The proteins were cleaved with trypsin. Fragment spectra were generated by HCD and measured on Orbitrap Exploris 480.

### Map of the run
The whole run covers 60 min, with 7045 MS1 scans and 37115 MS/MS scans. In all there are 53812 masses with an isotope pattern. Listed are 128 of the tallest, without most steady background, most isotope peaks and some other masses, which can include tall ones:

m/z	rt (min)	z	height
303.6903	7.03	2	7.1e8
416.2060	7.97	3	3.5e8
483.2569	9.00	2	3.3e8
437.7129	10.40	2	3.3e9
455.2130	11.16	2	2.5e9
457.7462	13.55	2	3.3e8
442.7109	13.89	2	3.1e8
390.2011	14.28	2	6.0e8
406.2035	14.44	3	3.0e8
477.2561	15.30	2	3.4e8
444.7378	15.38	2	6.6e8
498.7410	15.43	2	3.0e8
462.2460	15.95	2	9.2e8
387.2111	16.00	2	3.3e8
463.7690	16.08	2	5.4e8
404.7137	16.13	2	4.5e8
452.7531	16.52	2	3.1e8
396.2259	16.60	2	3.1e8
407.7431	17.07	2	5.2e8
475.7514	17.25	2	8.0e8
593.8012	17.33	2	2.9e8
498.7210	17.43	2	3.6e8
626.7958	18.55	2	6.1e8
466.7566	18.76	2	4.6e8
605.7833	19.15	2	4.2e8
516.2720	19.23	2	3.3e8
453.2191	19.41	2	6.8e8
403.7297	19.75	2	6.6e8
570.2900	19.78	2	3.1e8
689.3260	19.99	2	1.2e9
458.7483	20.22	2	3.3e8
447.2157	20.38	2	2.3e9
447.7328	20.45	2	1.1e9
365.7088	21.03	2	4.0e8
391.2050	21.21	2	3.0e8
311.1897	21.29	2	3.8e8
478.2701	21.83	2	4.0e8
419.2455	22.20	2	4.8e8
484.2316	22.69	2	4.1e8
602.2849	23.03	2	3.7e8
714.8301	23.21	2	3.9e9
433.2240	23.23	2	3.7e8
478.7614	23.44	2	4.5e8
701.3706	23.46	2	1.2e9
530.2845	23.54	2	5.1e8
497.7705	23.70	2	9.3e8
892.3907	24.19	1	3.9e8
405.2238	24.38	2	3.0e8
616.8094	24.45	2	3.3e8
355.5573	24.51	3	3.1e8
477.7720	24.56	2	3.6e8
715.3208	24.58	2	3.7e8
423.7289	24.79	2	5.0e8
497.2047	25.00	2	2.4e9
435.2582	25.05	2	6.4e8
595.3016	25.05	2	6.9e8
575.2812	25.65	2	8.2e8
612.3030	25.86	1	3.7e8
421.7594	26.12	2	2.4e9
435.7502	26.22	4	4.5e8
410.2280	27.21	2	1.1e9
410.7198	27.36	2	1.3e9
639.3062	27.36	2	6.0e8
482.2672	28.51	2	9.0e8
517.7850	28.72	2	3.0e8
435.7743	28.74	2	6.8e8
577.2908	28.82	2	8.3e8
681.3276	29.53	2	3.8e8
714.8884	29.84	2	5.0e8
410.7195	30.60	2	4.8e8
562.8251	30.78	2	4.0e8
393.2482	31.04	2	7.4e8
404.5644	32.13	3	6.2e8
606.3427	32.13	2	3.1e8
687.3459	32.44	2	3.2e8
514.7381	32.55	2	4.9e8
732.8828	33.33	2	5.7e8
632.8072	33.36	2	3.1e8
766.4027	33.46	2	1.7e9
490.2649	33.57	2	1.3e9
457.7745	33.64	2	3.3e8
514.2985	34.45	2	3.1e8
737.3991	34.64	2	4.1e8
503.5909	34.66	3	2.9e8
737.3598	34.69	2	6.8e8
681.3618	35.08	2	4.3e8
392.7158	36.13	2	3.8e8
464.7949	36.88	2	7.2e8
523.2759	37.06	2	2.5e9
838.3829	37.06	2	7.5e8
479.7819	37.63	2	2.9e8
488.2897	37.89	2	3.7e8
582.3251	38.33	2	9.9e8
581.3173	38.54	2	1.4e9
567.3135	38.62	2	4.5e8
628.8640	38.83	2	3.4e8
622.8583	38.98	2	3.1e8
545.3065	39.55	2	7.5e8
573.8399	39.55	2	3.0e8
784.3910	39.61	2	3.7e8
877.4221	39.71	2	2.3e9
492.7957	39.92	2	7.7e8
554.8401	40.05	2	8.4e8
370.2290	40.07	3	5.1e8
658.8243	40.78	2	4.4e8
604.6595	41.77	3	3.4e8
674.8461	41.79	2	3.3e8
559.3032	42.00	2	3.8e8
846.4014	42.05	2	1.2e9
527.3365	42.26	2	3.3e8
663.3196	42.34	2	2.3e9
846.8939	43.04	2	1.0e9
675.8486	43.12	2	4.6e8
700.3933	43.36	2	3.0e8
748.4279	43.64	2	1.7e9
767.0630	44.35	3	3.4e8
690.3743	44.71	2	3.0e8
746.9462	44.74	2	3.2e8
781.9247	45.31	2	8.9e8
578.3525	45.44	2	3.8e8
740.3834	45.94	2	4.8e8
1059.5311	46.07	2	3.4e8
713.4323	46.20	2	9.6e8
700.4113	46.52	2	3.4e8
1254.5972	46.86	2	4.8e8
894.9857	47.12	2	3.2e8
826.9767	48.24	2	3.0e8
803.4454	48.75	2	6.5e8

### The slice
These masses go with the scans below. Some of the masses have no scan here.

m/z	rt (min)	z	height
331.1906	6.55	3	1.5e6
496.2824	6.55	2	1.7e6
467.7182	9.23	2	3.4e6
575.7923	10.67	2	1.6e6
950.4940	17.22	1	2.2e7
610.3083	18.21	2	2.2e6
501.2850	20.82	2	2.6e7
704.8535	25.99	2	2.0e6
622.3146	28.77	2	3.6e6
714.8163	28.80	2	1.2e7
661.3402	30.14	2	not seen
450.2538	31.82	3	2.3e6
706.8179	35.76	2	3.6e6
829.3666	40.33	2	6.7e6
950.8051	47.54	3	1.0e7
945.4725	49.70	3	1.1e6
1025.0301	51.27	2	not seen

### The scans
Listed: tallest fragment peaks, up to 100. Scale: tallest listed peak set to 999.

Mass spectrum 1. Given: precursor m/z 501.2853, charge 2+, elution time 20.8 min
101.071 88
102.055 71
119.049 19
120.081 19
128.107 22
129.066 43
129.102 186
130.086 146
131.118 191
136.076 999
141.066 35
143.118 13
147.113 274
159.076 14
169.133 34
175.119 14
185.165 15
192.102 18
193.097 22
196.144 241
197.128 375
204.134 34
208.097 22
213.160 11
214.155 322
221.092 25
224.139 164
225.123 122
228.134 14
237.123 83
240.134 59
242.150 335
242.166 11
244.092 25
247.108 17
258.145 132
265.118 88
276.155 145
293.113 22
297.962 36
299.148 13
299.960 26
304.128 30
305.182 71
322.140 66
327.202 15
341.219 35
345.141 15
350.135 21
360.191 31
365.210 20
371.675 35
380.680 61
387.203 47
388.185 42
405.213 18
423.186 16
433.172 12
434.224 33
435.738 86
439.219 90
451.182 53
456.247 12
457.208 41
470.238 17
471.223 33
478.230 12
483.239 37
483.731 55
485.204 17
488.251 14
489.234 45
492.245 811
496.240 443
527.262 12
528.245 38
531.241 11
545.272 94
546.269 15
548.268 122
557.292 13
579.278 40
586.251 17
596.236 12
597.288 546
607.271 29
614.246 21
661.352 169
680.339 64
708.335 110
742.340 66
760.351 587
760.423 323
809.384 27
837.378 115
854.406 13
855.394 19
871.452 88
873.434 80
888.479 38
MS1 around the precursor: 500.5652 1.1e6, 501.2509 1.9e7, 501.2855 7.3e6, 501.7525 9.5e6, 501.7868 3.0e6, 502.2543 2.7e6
Fragment ions: 147.113: y1, 204.134: y2, 305.182: y3, 434.224: y4, 548.268: y5, 661.352: y6, 760.423: y7, 888.479: y8, 242.150: b2, 341.219: b3, 129.102: y1-H2O, 130.086: y1-NH3, 531.241: y5-NH3, 871.452: y8-NH3, 435.738: y8-H2O^2+, 224.139: b2-H2O, 225.123: b2-NH3, 214.155: a2, 327.202: int. VIN, 345.141: int. NET, 456.247: int. VINE, 101.071: imm. Q, 102.055: imm. E
Candidates:
* LQVINETGK (near certain)

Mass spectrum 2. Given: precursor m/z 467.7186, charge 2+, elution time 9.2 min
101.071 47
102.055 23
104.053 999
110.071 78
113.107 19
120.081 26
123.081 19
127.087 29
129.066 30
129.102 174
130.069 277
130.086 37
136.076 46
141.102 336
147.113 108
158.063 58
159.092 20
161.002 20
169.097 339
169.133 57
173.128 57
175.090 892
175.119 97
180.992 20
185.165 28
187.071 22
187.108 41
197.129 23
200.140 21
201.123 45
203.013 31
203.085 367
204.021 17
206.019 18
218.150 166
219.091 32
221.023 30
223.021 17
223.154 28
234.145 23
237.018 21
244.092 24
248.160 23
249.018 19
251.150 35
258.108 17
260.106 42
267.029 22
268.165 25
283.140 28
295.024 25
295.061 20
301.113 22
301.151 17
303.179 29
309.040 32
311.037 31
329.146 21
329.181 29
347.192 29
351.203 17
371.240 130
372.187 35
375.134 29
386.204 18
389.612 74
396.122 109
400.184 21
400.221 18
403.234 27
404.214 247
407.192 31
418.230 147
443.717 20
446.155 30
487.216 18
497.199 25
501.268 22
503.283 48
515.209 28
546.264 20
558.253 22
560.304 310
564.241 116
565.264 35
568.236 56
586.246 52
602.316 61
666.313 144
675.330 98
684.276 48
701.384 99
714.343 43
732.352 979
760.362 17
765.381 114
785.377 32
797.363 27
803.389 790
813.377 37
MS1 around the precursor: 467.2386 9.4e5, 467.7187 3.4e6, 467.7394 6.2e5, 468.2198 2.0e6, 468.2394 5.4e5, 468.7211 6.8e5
Fragment ions: 147.113: y1, 218.150: y2, 347.192: y3, 404.214: y4, 503.283: y5, 560.304: y6, 675.330: y7, 732.352: y8, 803.389: y9, 203.085: b2, 260.106: b3, 375.134: b4, 129.102: y1-H2O, 130.086: y1-NH3, 200.140: y2-H2O, 201.123: y2-NH3, 329.181: y3-H2O, 386.204: y4-H2O, 714.343: y8-H2O, 785.377: y9-H2O, 175.090: a2, 101.071: int. AG-CO, 129.066: int. AG, 187.071: int. GE, 244.092: int. AGD, 258.108: int. GEA, 301.113: int. AGDG, 329.146: int. GDGV, 102.055: imm. E, 104.053: imm. M
Candidates:
* MAGDGVGEAK (near certain)

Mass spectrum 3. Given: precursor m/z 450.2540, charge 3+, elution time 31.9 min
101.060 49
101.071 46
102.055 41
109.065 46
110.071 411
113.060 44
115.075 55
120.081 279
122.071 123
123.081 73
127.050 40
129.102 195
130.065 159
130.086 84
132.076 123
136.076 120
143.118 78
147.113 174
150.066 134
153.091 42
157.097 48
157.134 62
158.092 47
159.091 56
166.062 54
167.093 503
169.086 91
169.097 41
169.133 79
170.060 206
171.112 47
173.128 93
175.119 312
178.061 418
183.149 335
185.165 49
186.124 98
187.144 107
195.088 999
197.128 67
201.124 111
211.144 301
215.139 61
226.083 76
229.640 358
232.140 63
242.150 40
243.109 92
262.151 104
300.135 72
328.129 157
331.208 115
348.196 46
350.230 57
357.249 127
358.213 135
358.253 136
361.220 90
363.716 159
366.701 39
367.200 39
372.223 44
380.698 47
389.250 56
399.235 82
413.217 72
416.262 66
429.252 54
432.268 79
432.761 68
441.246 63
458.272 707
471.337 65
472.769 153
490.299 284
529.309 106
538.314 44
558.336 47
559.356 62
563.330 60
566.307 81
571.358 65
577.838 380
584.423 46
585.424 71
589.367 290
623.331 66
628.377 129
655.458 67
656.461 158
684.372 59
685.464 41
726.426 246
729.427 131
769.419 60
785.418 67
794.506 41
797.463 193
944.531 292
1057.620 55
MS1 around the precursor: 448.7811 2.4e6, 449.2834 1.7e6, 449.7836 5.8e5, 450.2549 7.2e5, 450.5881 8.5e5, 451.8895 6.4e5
Fragment ions: 175.119: y1, 389.250: y3, 490.299: y4, 589.367: y5, 726.426: y6, 363.716: y6^2+, 797.463: y7, 399.235: y7^2+, 944.531: y8, 472.769: y8^2+, 1057.620: y9, 529.309: y9^2+, 577.838: y10^2+, 195.088: b2, 623.331: b6, 380.698: b7^2+, 158.092: y1-NH3, 372.223: y3-NH3, 186.124: y3-H2O^2+, 571.358: y5-H2O, 167.093: a2, 358.213: int. PLF, 429.252: int. PLFA, 566.307: int. PLFAH, 110.071: imm. H, 120.081: imm. F
Candidates:
* GHPLFAHVTLTR (near certain)

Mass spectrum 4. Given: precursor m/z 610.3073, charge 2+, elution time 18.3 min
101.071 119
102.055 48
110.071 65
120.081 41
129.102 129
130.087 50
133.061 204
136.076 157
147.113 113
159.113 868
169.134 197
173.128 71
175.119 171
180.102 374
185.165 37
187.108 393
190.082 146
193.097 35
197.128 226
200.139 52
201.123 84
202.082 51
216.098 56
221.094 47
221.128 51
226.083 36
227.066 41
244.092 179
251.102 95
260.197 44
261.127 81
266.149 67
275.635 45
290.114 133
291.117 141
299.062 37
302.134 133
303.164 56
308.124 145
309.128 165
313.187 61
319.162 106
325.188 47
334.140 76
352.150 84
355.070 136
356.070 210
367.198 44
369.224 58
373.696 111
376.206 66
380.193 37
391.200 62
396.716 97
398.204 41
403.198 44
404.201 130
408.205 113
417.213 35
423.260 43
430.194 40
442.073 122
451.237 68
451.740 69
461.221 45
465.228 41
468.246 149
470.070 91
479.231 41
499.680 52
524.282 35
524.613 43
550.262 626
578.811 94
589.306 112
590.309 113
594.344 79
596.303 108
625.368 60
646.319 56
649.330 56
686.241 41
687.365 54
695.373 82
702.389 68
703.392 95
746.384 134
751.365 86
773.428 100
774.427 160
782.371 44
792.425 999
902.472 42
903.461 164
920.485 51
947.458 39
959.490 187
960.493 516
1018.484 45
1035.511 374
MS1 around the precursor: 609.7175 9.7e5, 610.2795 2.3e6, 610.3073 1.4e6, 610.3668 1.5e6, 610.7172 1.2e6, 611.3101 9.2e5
Fragment ions: 175.119: y1, 589.306: y5, 702.389: y6, 773.428: y7, 902.472: y8, 451.740: y8^2+, 959.490: y9, 261.127: b2, 197.128: b2-CH4SO, 101.071: imm. Q, 102.055: imm. E
Candidates:
* LM[+15.9949]GEALSQAQR (very likely)

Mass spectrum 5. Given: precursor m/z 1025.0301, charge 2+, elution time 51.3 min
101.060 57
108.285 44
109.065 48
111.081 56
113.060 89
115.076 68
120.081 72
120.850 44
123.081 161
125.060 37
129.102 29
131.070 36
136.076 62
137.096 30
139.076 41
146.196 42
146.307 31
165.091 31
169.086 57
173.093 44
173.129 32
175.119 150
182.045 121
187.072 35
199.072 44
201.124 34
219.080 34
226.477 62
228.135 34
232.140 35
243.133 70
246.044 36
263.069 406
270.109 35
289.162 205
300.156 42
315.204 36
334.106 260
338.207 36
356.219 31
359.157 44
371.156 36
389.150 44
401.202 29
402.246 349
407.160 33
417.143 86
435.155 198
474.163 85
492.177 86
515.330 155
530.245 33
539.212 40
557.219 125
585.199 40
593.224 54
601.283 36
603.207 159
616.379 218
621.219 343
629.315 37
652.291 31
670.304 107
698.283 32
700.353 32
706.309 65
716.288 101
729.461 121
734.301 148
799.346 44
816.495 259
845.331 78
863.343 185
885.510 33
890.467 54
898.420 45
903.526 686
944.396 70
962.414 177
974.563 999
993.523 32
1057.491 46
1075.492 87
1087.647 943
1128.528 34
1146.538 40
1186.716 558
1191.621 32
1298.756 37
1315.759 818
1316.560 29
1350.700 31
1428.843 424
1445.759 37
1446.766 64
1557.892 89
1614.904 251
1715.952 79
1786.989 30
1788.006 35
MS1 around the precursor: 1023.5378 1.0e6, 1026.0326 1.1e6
Fragment ions: 175.119: y1, 289.162: y2, 402.246: y3, 515.330: y4, 616.379: y5, 729.461: y6, 816.495: y7, 903.526: y8, 974.563: y9, 1087.647: y10, 1186.716: y11, 1315.759: y12, 1428.843: y13, 1557.892: y14, 1614.904: y15, 1715.952: y16, 1786.989: y17, 263.069: b2, 334.106: b3, 435.155: b4, 492.177: b5, 621.219: b6, 734.301: b7, 863.343: b8, 962.414: b9, 1075.492: b10, 1146.538: b11, 885.510: y8-H2O, 199.072: b2-CH4SO, 270.109: b3-CH4SO, 371.156: b4-CH4SO, 417.143: b4-H2O, 474.163: b5-H2O, 557.219: b6-CH4SO, 603.207: b6-H2O, 670.304: b7-CH4SO, 716.288: b7-H2O, 799.346: b8-CH4SO, 845.331: b8-H2O, 898.420: b9-CH4SO, 944.396: b9-H2O, 1057.491: b10-H2O, 1128.528: b11-H2O, 407.160: a4, 593.224: a6, 706.309: a7, 173.093: int. AT, 173.129: int. SL-CO, 187.072: int. GE, 201.124: int. SL, 219.080: int. M[+15.9949]A, 228.135: int. IN, 243.133: int. EI, 300.156: int. GEI, 359.157: int. ATGE, 401.202: int. TGEI, 1788.006: y17 M+1
Candidates:
* DM[+15.9949]ATGEIEVLASSLTIINR (near certain)

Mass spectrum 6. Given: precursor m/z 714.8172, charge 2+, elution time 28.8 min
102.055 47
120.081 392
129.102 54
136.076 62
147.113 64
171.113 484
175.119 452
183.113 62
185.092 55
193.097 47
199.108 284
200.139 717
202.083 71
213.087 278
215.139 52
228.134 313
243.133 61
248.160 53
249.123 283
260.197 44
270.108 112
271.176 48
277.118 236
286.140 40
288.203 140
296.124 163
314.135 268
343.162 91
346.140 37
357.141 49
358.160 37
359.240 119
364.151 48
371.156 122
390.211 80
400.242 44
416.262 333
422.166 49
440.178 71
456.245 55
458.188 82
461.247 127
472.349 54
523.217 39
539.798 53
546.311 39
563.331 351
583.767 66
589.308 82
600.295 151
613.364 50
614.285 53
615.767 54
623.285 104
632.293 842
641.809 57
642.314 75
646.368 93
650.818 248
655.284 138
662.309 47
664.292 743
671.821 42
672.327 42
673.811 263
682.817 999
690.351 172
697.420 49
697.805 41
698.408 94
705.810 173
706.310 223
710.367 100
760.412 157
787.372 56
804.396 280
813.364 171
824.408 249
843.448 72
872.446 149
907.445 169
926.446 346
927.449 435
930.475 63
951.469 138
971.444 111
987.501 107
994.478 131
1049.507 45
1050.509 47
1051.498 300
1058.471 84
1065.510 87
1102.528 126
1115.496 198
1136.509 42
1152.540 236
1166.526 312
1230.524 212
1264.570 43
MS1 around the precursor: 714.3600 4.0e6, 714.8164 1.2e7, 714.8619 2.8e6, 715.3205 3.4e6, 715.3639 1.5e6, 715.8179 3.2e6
Fragment ions: 175.119: y1, 288.203: y2, 359.240: y3, 416.262: y4, 563.331: y5, 710.367: y6, 824.408: y7, 971.444: y8, 1058.471: y9, 1115.496: y10, 1230.524: y11, 615.767: y11^2+, 664.292: y12^2+, 199.108: b2, 314.135: b3, 371.156: b4, 458.188: b5, 271.176: y2-NH3, 646.368: y6-CH4SO, 760.412: y7-CH4SO, 907.445: y8-CH4SO, 994.478: y9-CH4SO, 1051.498: y10-CH4SO, 1166.526: y11-CH4SO, 583.767: y11-CH4SO^2+, 632.293: y12-CH4SO^2+, 655.284: y12-H2O^2+, 296.124: b3-H2O, 440.178: b5-H2O, 171.113: a2, 286.140: a3, 343.162: a4, 682.817: prec-CH4SO^2+, 705.810: prec-H2O^2+, 270.108: int. PDG, 357.141: int. PDGS, 120.081: imm. F, 706.310: prec-H2O^2+ M+1
Candidates:
* TPDGSM[+15.9949]NM[+15.9949]FGALR (near certain)

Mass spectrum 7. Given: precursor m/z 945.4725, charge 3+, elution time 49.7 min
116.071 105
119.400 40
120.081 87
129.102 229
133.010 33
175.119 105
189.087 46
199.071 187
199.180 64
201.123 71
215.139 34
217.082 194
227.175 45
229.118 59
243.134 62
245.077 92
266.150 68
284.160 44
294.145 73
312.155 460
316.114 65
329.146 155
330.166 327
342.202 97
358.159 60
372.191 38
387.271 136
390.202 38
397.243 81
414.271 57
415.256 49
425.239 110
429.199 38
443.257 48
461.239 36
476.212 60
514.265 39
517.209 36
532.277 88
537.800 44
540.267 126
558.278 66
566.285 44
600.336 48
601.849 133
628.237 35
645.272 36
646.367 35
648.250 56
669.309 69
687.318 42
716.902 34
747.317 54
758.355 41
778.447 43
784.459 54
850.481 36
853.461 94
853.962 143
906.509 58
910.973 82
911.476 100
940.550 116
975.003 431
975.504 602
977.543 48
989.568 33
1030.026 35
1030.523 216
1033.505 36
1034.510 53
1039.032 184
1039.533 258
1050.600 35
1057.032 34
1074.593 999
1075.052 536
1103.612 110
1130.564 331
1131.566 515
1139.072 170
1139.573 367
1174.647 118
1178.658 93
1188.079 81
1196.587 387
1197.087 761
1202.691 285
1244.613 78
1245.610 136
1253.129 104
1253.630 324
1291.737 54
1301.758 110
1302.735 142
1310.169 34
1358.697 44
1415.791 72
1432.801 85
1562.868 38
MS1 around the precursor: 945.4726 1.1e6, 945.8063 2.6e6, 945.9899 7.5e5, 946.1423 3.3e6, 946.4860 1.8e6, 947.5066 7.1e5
Fragment ions: 175.119: y1, 387.271: y3, 778.447: y6, 906.509: y8, 977.543: y9, 1074.593: y10, 537.800: y10^2+, 1202.691: y11, 601.849: y11^2+, 1301.758: y12, 1432.801: y13, 716.902: y13^2+, 853.461: y15^2+, 910.973: y16^2+, 975.003: y18^2+, 1039.032: y19^2+, 1139.072: y21^2+, 1196.587: y22^2+, 1253.129: y23^2+, 217.082: b2, 330.166: b3, 558.278: b5, 687.318: b6, 758.355: b7, 1030.026: y19-H2O^2+, 1030.523: y19-NH3^2+, 1130.564: y21-NH3^2+, 1188.079: y22-NH3^2+, 1244.613: y23-NH3^2+, 199.071: b2-H2O, 312.155: b3-H2O, 540.267: b5-H2O, 669.309: b6-H2O, 189.087: a2, 199.180: int. LL-CO, 201.123: int. SL, 227.175: int. LL, 229.118: int. LD, 245.077: int. DE, 316.114: int. DEA, 329.146: int. EAQ, 342.202: int. LLD, 358.159: int. LDE, 429.199: int. LDEA, 853.962: y15^2+ M+1, 911.476: y16^2+ M+1, 975.504: y18^2+ M+1, 1039.533: y19^2+ M+1, 1139.573: y21^2+ M+1, 1197.087: y22^2+ M+1
Candidates:
* ESLLDEAQGADC[+57.0215]LMVKPAGAYLDIVR (near certain)

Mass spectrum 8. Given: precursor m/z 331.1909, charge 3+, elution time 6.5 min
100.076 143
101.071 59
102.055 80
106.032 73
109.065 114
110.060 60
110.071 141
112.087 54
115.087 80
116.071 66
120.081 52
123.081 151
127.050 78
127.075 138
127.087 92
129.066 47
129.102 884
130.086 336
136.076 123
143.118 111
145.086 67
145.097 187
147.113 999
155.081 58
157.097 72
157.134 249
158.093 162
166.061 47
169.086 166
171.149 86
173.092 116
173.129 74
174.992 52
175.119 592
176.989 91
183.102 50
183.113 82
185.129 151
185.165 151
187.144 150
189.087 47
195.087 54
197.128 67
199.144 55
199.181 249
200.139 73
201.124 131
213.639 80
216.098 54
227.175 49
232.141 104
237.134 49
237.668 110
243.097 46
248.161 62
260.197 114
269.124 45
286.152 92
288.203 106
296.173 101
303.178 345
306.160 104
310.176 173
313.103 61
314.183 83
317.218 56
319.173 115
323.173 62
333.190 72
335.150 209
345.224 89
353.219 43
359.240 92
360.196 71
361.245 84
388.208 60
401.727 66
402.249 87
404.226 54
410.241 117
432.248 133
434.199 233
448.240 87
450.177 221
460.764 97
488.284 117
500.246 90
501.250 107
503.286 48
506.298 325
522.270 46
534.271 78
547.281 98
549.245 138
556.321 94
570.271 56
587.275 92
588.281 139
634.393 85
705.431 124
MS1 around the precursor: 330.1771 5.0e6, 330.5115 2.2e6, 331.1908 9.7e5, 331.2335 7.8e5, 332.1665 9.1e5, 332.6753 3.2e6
Fragment ions: 147.113: y1, 310.176: y2, 506.298: y4, 634.393: y5, 705.431: y6, 353.219: y6^2+, 410.241: y7^2+, 460.764: y8^2+, 173.092: b2, 129.102: y1-H2O, 130.086: y1-NH3, 488.284: y4-H2O, 401.727: y7-NH3^2+, 155.081: b2-H2O, 269.124: b3-H2O, 145.097: a2, 314.183: int. NAK, 136.076: imm. Y
Candidates:
* ATNAKPVYK (near certain)

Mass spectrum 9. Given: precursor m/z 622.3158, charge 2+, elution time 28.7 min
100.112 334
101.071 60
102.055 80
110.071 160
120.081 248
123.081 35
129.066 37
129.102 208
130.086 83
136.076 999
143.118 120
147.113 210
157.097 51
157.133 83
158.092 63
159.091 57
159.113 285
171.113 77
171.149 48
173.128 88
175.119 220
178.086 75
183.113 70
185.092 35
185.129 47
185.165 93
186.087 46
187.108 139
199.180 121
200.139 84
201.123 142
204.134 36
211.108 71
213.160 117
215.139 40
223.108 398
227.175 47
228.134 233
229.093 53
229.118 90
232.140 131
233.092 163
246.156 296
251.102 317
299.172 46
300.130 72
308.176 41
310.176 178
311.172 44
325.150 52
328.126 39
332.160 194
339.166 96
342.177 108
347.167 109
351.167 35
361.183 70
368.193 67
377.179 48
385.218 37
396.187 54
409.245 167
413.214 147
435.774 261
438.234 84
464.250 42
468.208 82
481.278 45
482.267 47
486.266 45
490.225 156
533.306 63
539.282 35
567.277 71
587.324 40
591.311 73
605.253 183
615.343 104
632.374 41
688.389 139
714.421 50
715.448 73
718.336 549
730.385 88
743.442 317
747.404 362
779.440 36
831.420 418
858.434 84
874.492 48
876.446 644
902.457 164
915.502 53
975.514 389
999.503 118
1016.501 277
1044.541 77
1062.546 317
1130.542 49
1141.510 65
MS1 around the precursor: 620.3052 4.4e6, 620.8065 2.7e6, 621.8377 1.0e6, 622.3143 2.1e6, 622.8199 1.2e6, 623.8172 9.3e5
Fragment ions: 175.119: y1, 361.183: y3, 490.225: y4, 605.253: y5, 718.336: y6, 831.420: y7, 902.457: y8, 1016.501: y9, 1130.542: y10, 228.134: b2, 342.177: b3, 413.214: b4, 158.092: y1-NH3, 211.108: b2-NH3, 325.150: b3-NH3, 396.187: b4-NH3, 200.139: a2, 385.218: a4, 299.172: int. NAI, 300.130: int. NNA, 102.055: imm. E
Candidates:
* LNNAILDEGER (near certain)

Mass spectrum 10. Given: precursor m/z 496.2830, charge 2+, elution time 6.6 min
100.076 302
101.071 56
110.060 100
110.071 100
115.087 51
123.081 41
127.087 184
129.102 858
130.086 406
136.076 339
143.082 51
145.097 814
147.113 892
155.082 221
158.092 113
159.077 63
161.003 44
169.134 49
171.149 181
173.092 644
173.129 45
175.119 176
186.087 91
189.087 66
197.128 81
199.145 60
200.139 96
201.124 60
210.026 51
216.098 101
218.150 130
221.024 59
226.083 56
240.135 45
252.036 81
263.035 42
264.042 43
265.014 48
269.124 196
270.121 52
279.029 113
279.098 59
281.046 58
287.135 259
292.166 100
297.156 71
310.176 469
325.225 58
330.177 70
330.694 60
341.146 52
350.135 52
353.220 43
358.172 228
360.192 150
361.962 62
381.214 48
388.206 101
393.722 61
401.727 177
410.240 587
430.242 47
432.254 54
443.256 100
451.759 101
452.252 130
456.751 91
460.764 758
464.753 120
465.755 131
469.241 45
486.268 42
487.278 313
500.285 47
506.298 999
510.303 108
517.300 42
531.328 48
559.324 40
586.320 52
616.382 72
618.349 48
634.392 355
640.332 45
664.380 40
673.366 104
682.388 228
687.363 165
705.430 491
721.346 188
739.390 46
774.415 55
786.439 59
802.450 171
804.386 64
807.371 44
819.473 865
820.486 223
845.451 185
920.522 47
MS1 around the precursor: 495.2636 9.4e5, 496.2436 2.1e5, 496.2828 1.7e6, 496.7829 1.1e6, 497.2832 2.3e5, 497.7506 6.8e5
Same neutral mass as scan 8, in a different charge state and at about the same time. Recurring here: that scan's y1, y2, y4, y5, y6, y6^2+, y7^2+ and y8^2+.
Fragment ions: 147.113: y1, 310.176: y2, 506.298: y4, 634.392: y5, 705.430: y6, 353.220: y6^2+, 819.473: y7, 410.240: y7^2+, 920.522: y8, 460.764: y8^2+, 173.092: b2, 287.135: b3, 358.172: b4, 486.268: b5, 292.166: b6^2+, 682.388: b7, 845.451: b8, 129.102: y1-H2O, 130.086: y1-NH3, 802.450: y7-NH3, 401.727: y7-NH3^2+, 451.759: y8-H2O^2+, 452.252: y8-NH3^2+, 155.082: b2-H2O, 269.124: b3-H2O, 341.146: b4-NH3, 469.241: b5-NH3, 664.380: b7-H2O, 145.097: a2, 330.177: a4, 487.278: prec-H2O^2+, 158.092: int. NA-CO, 169.134: int. PV-CO, 186.087: int. NA, 197.128: int. PV, 200.139: int. AK, 216.098: int. TN, 325.225: int. KPV, 360.192: int. PVY, 136.076: imm. Y
Candidates:
* ATNAKPVYK (near certain)

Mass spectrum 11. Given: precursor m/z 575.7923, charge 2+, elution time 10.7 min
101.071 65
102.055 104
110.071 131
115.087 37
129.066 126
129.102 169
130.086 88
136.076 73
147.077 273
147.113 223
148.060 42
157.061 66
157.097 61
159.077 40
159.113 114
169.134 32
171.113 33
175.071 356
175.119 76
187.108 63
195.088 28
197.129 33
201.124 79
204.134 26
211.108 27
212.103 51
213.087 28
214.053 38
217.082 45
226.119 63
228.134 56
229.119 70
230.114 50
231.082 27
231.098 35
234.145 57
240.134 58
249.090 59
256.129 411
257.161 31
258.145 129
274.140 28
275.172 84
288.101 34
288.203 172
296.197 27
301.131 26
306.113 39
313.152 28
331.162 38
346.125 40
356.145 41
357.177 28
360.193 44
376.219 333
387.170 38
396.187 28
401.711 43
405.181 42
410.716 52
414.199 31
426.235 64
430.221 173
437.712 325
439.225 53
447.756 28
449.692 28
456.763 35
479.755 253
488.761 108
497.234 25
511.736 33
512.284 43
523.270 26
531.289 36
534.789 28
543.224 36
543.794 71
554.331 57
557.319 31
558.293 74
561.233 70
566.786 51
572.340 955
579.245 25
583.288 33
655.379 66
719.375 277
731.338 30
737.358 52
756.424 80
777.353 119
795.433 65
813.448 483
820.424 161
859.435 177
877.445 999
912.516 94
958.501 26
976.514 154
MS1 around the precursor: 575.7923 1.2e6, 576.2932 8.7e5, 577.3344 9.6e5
Fragment ions: 147.113: y1, 275.172: y2, 376.219: y3, 572.340: y5, 719.375: y6, 360.193: y6^2+, 820.424: y7, 410.716: y7^2+, 877.445: y8, 439.225: y8^2+, 976.514: y9, 488.761: y9^2+, 175.071: b2, 274.140: b3, 331.162: b4, 579.245: b6, 129.102: y1-H2O, 130.086: y1-NH3, 257.161: y2-H2O, 258.145: y2-NH3, 554.331: y5-H2O, 655.379: y6-CH4SO, 756.424: y7-CH4SO, 401.711: y7-H2O^2+, 813.448: y8-CH4SO, 859.435: y8-H2O, 430.221: y8-H2O^2+, 912.516: y9-CH4SO, 958.501: y9-H2O, 456.763: y9-CH4SO^2+, 479.755: y9-H2O^2+, 523.270: y10-H2O^2+, 157.061: b2-H2O, 256.129: b3-H2O, 313.152: b4-H2O, 414.199: b5-H2O, 561.233: b6-H2O, 147.077: a2, 543.794: prec-CH4SO^2+, 566.786: prec-H2O^2+, 157.097: int. VG, 159.077: int. GT, 159.113: int. SV-CO, 169.134: int. PV-CO, 187.108: int. SV, 197.129: int. PV, 201.124: int. VT, 212.103: int. TQ-H2O, 230.114: int. TQ, 231.082: int. TM[+15.9949]-H2O, 249.090: int. TM[+15.9949], 288.101: int. GTM[+15.9949]-H2O, 306.113: int. GTM[+15.9949], 405.181: int. VGTM[+15.9949], 426.235: int. PVTQ, 101.071: imm. Q
Candidates:
* SSVGTM[+15.9949]PVTQK (near certain)

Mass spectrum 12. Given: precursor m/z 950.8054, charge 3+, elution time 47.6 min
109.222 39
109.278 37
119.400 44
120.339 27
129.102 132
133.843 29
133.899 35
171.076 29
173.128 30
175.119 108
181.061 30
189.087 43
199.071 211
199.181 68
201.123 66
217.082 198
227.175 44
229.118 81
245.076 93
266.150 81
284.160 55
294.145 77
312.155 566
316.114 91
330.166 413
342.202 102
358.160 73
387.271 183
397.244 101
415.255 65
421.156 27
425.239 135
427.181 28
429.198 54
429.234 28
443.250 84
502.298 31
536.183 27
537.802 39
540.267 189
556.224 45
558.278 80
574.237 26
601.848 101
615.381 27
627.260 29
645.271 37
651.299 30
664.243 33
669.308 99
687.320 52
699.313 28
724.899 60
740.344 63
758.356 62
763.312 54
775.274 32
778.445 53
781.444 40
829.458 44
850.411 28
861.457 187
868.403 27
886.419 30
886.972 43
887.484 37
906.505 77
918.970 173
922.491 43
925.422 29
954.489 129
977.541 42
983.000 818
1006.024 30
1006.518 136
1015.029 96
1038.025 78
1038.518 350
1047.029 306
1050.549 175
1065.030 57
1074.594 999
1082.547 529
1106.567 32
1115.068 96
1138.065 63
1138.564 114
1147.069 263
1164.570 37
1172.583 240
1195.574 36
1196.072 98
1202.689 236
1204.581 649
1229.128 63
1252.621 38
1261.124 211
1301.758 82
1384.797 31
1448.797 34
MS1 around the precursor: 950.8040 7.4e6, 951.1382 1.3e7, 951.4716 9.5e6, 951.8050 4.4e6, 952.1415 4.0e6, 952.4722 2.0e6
Compared with scan 7, the neutral mass is about 16.00 Da heavier. The peaks in common include scan 7's y6, y8, y9, y10, y10^2+, y11, y11^2+ and y12. Moved by the same mass, divided by the ion's charge: scan 7's y13 to 1448.797, y13^2+ to 724.899, y15^2+ to 861.457, y16^2+ to 918.970, y18^2+ to 983.000.
Fragment ions: 175.119: y1, 387.271: y3, 502.298: y4, 615.381: y5, 778.445: y6, 906.505: y8, 977.541: y9, 1074.594: y10, 537.802: y10^2+, 1202.689: y11, 601.848: y11^2+, 1301.758: y12, 1448.797: y13, 724.899: y13^2+, 781.444: y14^2+, 861.457: y15^2+, 918.970: y16^2+, 954.489: y17^2+, 983.000: y18^2+, 1047.029: y19^2+, 1082.547: y20^2+, 1147.069: y21^2+, 1204.581: y22^2+, 1261.124: y23^2+, 217.082: b2, 330.166: b3, 443.250: b4, 558.278: b5, 687.320: b6, 758.356: b7, 886.419: b8, 1384.797: y13-CH4SO, 829.458: y15-CH4SO^2+, 886.972: y16-CH4SO^2+, 922.491: y17-CH4SO^2+, 1015.029: y19-CH4SO^2+, 1038.025: y19-H2O^2+, 1038.518: y19-NH3^2+, 1050.549: y20-CH4SO^2+, 1115.068: y21-CH4SO^2+, 1138.065: y21-H2O^2+, 1138.564: y21-NH3^2+, 1172.583: y22-CH4SO^2+, 1195.574: y22-H2O^2+, 1196.072: y22-NH3^2+, 1229.128: y23-CH4SO^2+, 1252.621: y23-NH3^2+, 199.071: b2-H2O, 312.155: b3-H2O, 540.267: b5-H2O, 669.308: b6-H2O, 740.344: b7-H2O, 868.403: b8-H2O, 925.422: b9-H2O, 189.087: a2, 415.255: a4, 173.128: int. SL-CO, 199.181: int. LL-CO, 201.123: int. SL, 227.175: int. LL, 229.118: int. LD, 245.076: int. DE, 316.114: int. DEA, 342.202: int. LLD, 358.160: int. LDE, 421.156: int. C[+57.0215]LM[+15.9949], 429.198: int. LDEA, 429.234: int. SLLD, 536.183: int. DC[+57.0215]LM[+15.9949]
Candidates:
* ESLLDEAQGADC[+57.0215]LM[+15.9949]VKPAGAYLDIVR (near certain)

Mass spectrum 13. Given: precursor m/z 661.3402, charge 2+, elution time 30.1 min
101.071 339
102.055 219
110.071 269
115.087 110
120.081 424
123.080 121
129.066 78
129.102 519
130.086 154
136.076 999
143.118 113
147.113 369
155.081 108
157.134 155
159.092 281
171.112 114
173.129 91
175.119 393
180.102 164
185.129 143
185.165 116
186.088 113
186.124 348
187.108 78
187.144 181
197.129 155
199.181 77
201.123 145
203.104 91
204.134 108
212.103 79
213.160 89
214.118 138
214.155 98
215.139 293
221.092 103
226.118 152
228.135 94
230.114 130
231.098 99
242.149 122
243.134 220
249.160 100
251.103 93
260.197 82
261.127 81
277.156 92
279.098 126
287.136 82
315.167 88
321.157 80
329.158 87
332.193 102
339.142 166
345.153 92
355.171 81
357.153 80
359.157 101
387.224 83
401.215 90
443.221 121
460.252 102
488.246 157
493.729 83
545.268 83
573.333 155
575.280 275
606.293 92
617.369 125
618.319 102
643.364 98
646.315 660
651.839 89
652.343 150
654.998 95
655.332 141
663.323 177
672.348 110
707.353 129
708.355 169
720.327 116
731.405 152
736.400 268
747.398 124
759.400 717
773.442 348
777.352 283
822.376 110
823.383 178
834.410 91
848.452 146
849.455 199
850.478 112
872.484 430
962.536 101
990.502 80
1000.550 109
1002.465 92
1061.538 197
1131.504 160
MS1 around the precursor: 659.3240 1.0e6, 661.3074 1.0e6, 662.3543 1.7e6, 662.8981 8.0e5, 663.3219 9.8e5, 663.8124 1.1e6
Fragment ions: 175.119: y1, 401.215: y3, 488.246: y4, 575.280: y5, 646.315: y6, 759.400: y7, 872.484: y8, 1000.550: y9, 221.092: b2, 747.398: b7, 287.136: y2-NH3, 545.268: b5-H2O, 652.343: prec-H2O^2+, 101.071: imm. Q, 102.055: imm. E, 136.076: imm. Y
Candidates:
* YGTQLLASSPER (near certain)

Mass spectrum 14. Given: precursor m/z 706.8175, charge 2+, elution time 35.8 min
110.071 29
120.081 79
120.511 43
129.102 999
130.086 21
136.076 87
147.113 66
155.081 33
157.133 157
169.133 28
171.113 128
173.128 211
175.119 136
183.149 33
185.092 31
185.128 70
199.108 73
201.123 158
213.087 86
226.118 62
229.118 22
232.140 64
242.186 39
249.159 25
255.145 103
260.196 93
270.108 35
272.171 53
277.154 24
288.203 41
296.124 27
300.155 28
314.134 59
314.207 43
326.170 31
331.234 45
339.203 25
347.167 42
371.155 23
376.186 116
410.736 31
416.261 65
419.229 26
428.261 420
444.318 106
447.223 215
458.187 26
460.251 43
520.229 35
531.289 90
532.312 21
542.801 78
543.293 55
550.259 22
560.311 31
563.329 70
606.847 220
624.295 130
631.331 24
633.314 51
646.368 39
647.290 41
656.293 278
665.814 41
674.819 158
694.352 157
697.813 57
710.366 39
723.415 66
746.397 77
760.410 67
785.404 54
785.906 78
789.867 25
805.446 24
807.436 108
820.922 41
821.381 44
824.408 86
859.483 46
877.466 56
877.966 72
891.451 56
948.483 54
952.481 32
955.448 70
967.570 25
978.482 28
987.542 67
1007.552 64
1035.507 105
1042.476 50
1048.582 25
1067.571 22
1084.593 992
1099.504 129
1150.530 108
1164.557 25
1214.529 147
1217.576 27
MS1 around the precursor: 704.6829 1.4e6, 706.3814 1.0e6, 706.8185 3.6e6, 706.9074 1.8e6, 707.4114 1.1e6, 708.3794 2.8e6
Relative to scan 6, the neutral mass is about 16.00 Da lighter. The peaks in common include scan 6's b4, b5, y1, y2, y4, y5, y6 and y7. Shifted by that mass, divided by the ion's charge: scan 6's y8 to 955.448, y9 to 1042.476, y10 to 1099.504, y11 to 1214.529, y12^2+ to 656.293.
Fragment ions: 175.119: y1, 288.203: y2, 416.261: y4, 563.329: y5, 710.366: y6, 824.408: y7, 955.448: y8, 1042.476: y9, 1099.504: y10, 550.259: y10^2+, 1214.529: y11, 656.293: y12^2+, 199.108: b2, 314.134: b3, 371.155: b4, 458.187: b5, 646.368: y6-CH4SO, 760.410: y7-CH4SO, 891.451: y8-CH4SO, 978.482: y9-CH4SO, 1035.507: y10-CH4SO, 1150.530: y11-CH4SO, 624.295: y12-CH4SO^2+, 647.290: y12-H2O^2+, 296.124: b3-H2O, 171.113: a2, 674.819: prec-CH4SO^2+, 697.813: prec-H2O^2+, 120.081: imm. F
Candidates:
* TPDGSMNM[+15.9949]FGALR (near certain)

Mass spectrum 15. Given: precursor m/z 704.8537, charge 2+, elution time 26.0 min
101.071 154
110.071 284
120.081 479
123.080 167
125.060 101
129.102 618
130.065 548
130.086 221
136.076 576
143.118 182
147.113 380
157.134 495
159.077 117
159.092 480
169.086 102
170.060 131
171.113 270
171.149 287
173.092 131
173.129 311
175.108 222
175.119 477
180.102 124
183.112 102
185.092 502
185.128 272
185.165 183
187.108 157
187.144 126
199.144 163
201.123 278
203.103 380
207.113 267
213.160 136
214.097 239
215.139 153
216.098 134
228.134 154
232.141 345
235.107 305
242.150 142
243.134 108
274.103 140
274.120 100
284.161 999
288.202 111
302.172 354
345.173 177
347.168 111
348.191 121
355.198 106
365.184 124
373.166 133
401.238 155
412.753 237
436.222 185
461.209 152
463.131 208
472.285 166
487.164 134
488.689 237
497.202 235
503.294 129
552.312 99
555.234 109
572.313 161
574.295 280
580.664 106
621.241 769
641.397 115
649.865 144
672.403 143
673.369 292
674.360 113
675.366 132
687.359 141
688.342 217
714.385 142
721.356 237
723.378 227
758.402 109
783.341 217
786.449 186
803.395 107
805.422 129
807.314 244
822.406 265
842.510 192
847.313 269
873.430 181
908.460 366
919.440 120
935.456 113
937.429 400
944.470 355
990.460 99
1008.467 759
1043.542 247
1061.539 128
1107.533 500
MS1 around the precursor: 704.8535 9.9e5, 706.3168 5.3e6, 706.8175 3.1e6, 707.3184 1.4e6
Fragment ions: 147.113: y1, 365.184: y3, 436.222: y4, 721.356: y7, 822.406: y8, 937.429: y9, 1008.467: y10, 1107.533: y11, 203.103: b2, 302.172: b3, 401.238: b4, 129.102: y1-H2O, 130.086: y1-NH3, 758.402: y8-CH4SO, 873.430: y9-CH4SO, 944.470: y10-CH4SO, 990.460: y10-H2O, 1043.542: y11-CH4SO, 185.092: b2-H2O, 284.161: b3-H2O, 175.108: a2, 274.103: int. DTG
Candidates:
* TTVVADTGDIAAM[+15.9949]K (near certain)

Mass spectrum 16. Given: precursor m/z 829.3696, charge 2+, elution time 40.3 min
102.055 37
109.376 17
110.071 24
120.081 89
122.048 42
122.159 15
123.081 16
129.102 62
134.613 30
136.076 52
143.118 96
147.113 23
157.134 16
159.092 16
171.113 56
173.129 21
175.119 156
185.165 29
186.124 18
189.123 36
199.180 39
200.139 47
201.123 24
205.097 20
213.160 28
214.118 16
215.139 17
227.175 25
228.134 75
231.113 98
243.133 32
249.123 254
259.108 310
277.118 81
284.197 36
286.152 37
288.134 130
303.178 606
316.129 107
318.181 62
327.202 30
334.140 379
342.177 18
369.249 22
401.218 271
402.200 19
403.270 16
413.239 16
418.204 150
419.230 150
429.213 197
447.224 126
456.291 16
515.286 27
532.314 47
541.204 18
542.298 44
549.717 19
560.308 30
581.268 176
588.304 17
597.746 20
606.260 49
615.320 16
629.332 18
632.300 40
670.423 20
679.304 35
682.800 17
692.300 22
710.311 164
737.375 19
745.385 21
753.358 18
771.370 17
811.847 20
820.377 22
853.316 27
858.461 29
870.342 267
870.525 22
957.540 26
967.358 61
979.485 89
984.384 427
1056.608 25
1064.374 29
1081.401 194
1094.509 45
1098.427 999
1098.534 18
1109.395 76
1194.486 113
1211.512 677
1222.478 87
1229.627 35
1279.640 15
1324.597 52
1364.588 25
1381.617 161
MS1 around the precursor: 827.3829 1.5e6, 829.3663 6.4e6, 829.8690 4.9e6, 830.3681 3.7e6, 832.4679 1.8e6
Fragment ions: 175.119: y1, 303.178: y2, 418.204: y3, 581.268: y4, 710.311: y5, 870.342: y6, 984.384: y7, 1098.427: y8, 549.717: y8^2+, 1211.512: y9, 606.260: y9^2+, 1324.597: y10, 1381.617: y11, 277.118: b2, 334.140: b3, 447.224: b4, 560.308: b5, 286.152: y2-NH3, 692.300: y5-H2O, 853.316: y6-NH3, 967.358: y7-NH3, 1081.401: y8-NH3, 541.204: y8-NH3^2+, 1194.486: y9-NH3, 597.746: y9-NH3^2+, 1364.588: y11-NH3, 682.800: y11-NH3^2+, 259.108: b2-H2O, 316.129: b3-H2O, 429.213: b4-H2O, 542.298: b5-H2O, 771.370: b7-NH3, 102.055: a1, 249.123: a2, 419.230: a4, 532.314: a5, 143.118: int. GL-CO, 171.113: int. GL, 199.180: int. LL-CO, 200.139: int. LN-CO, 205.097: int. FG, 227.175: int. LL, 228.134: int. LN, 284.197: int. GLL, 318.181: int. FGL, 342.177: int. LNN, 120.081: imm. F, 136.076: imm. Y
Candidates:
* EFGLLNNC[+57.0215]EYDQR (near certain)

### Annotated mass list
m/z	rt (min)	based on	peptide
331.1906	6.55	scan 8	ATNAKPVYK
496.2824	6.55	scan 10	ATNAKPVYK
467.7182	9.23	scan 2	MAGDGVGEAK
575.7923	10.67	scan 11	SSVGTM[+15.9949]PVTQK
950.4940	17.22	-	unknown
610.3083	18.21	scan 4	LM[+15.9949]GEALSQAQR
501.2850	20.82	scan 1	LQVINETGK
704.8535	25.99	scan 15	TTVVADTGDIAAM[+15.9949]K
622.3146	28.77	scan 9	LNNAILDEGER
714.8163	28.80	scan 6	TPDGSM[+15.9949]NM[+15.9949]FGALR
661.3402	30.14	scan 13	YGTQLLASSPER
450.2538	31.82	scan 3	GHPLFAHVTLTR
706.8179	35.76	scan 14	TPDGSMNM[+15.9949]FGALR
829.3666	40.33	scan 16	EFGLLNNC[+57.0215]EYDQR
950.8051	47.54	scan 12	ESLLDEAQGADC[+57.0215]LM[+15.9949]VKPAGAYLDIVR
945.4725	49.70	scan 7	ESLLDEAQGADC[+57.0215]LMVKPAGAYLDIVR
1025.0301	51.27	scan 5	DM[+15.9949]ATGEIEVLASSLTIINR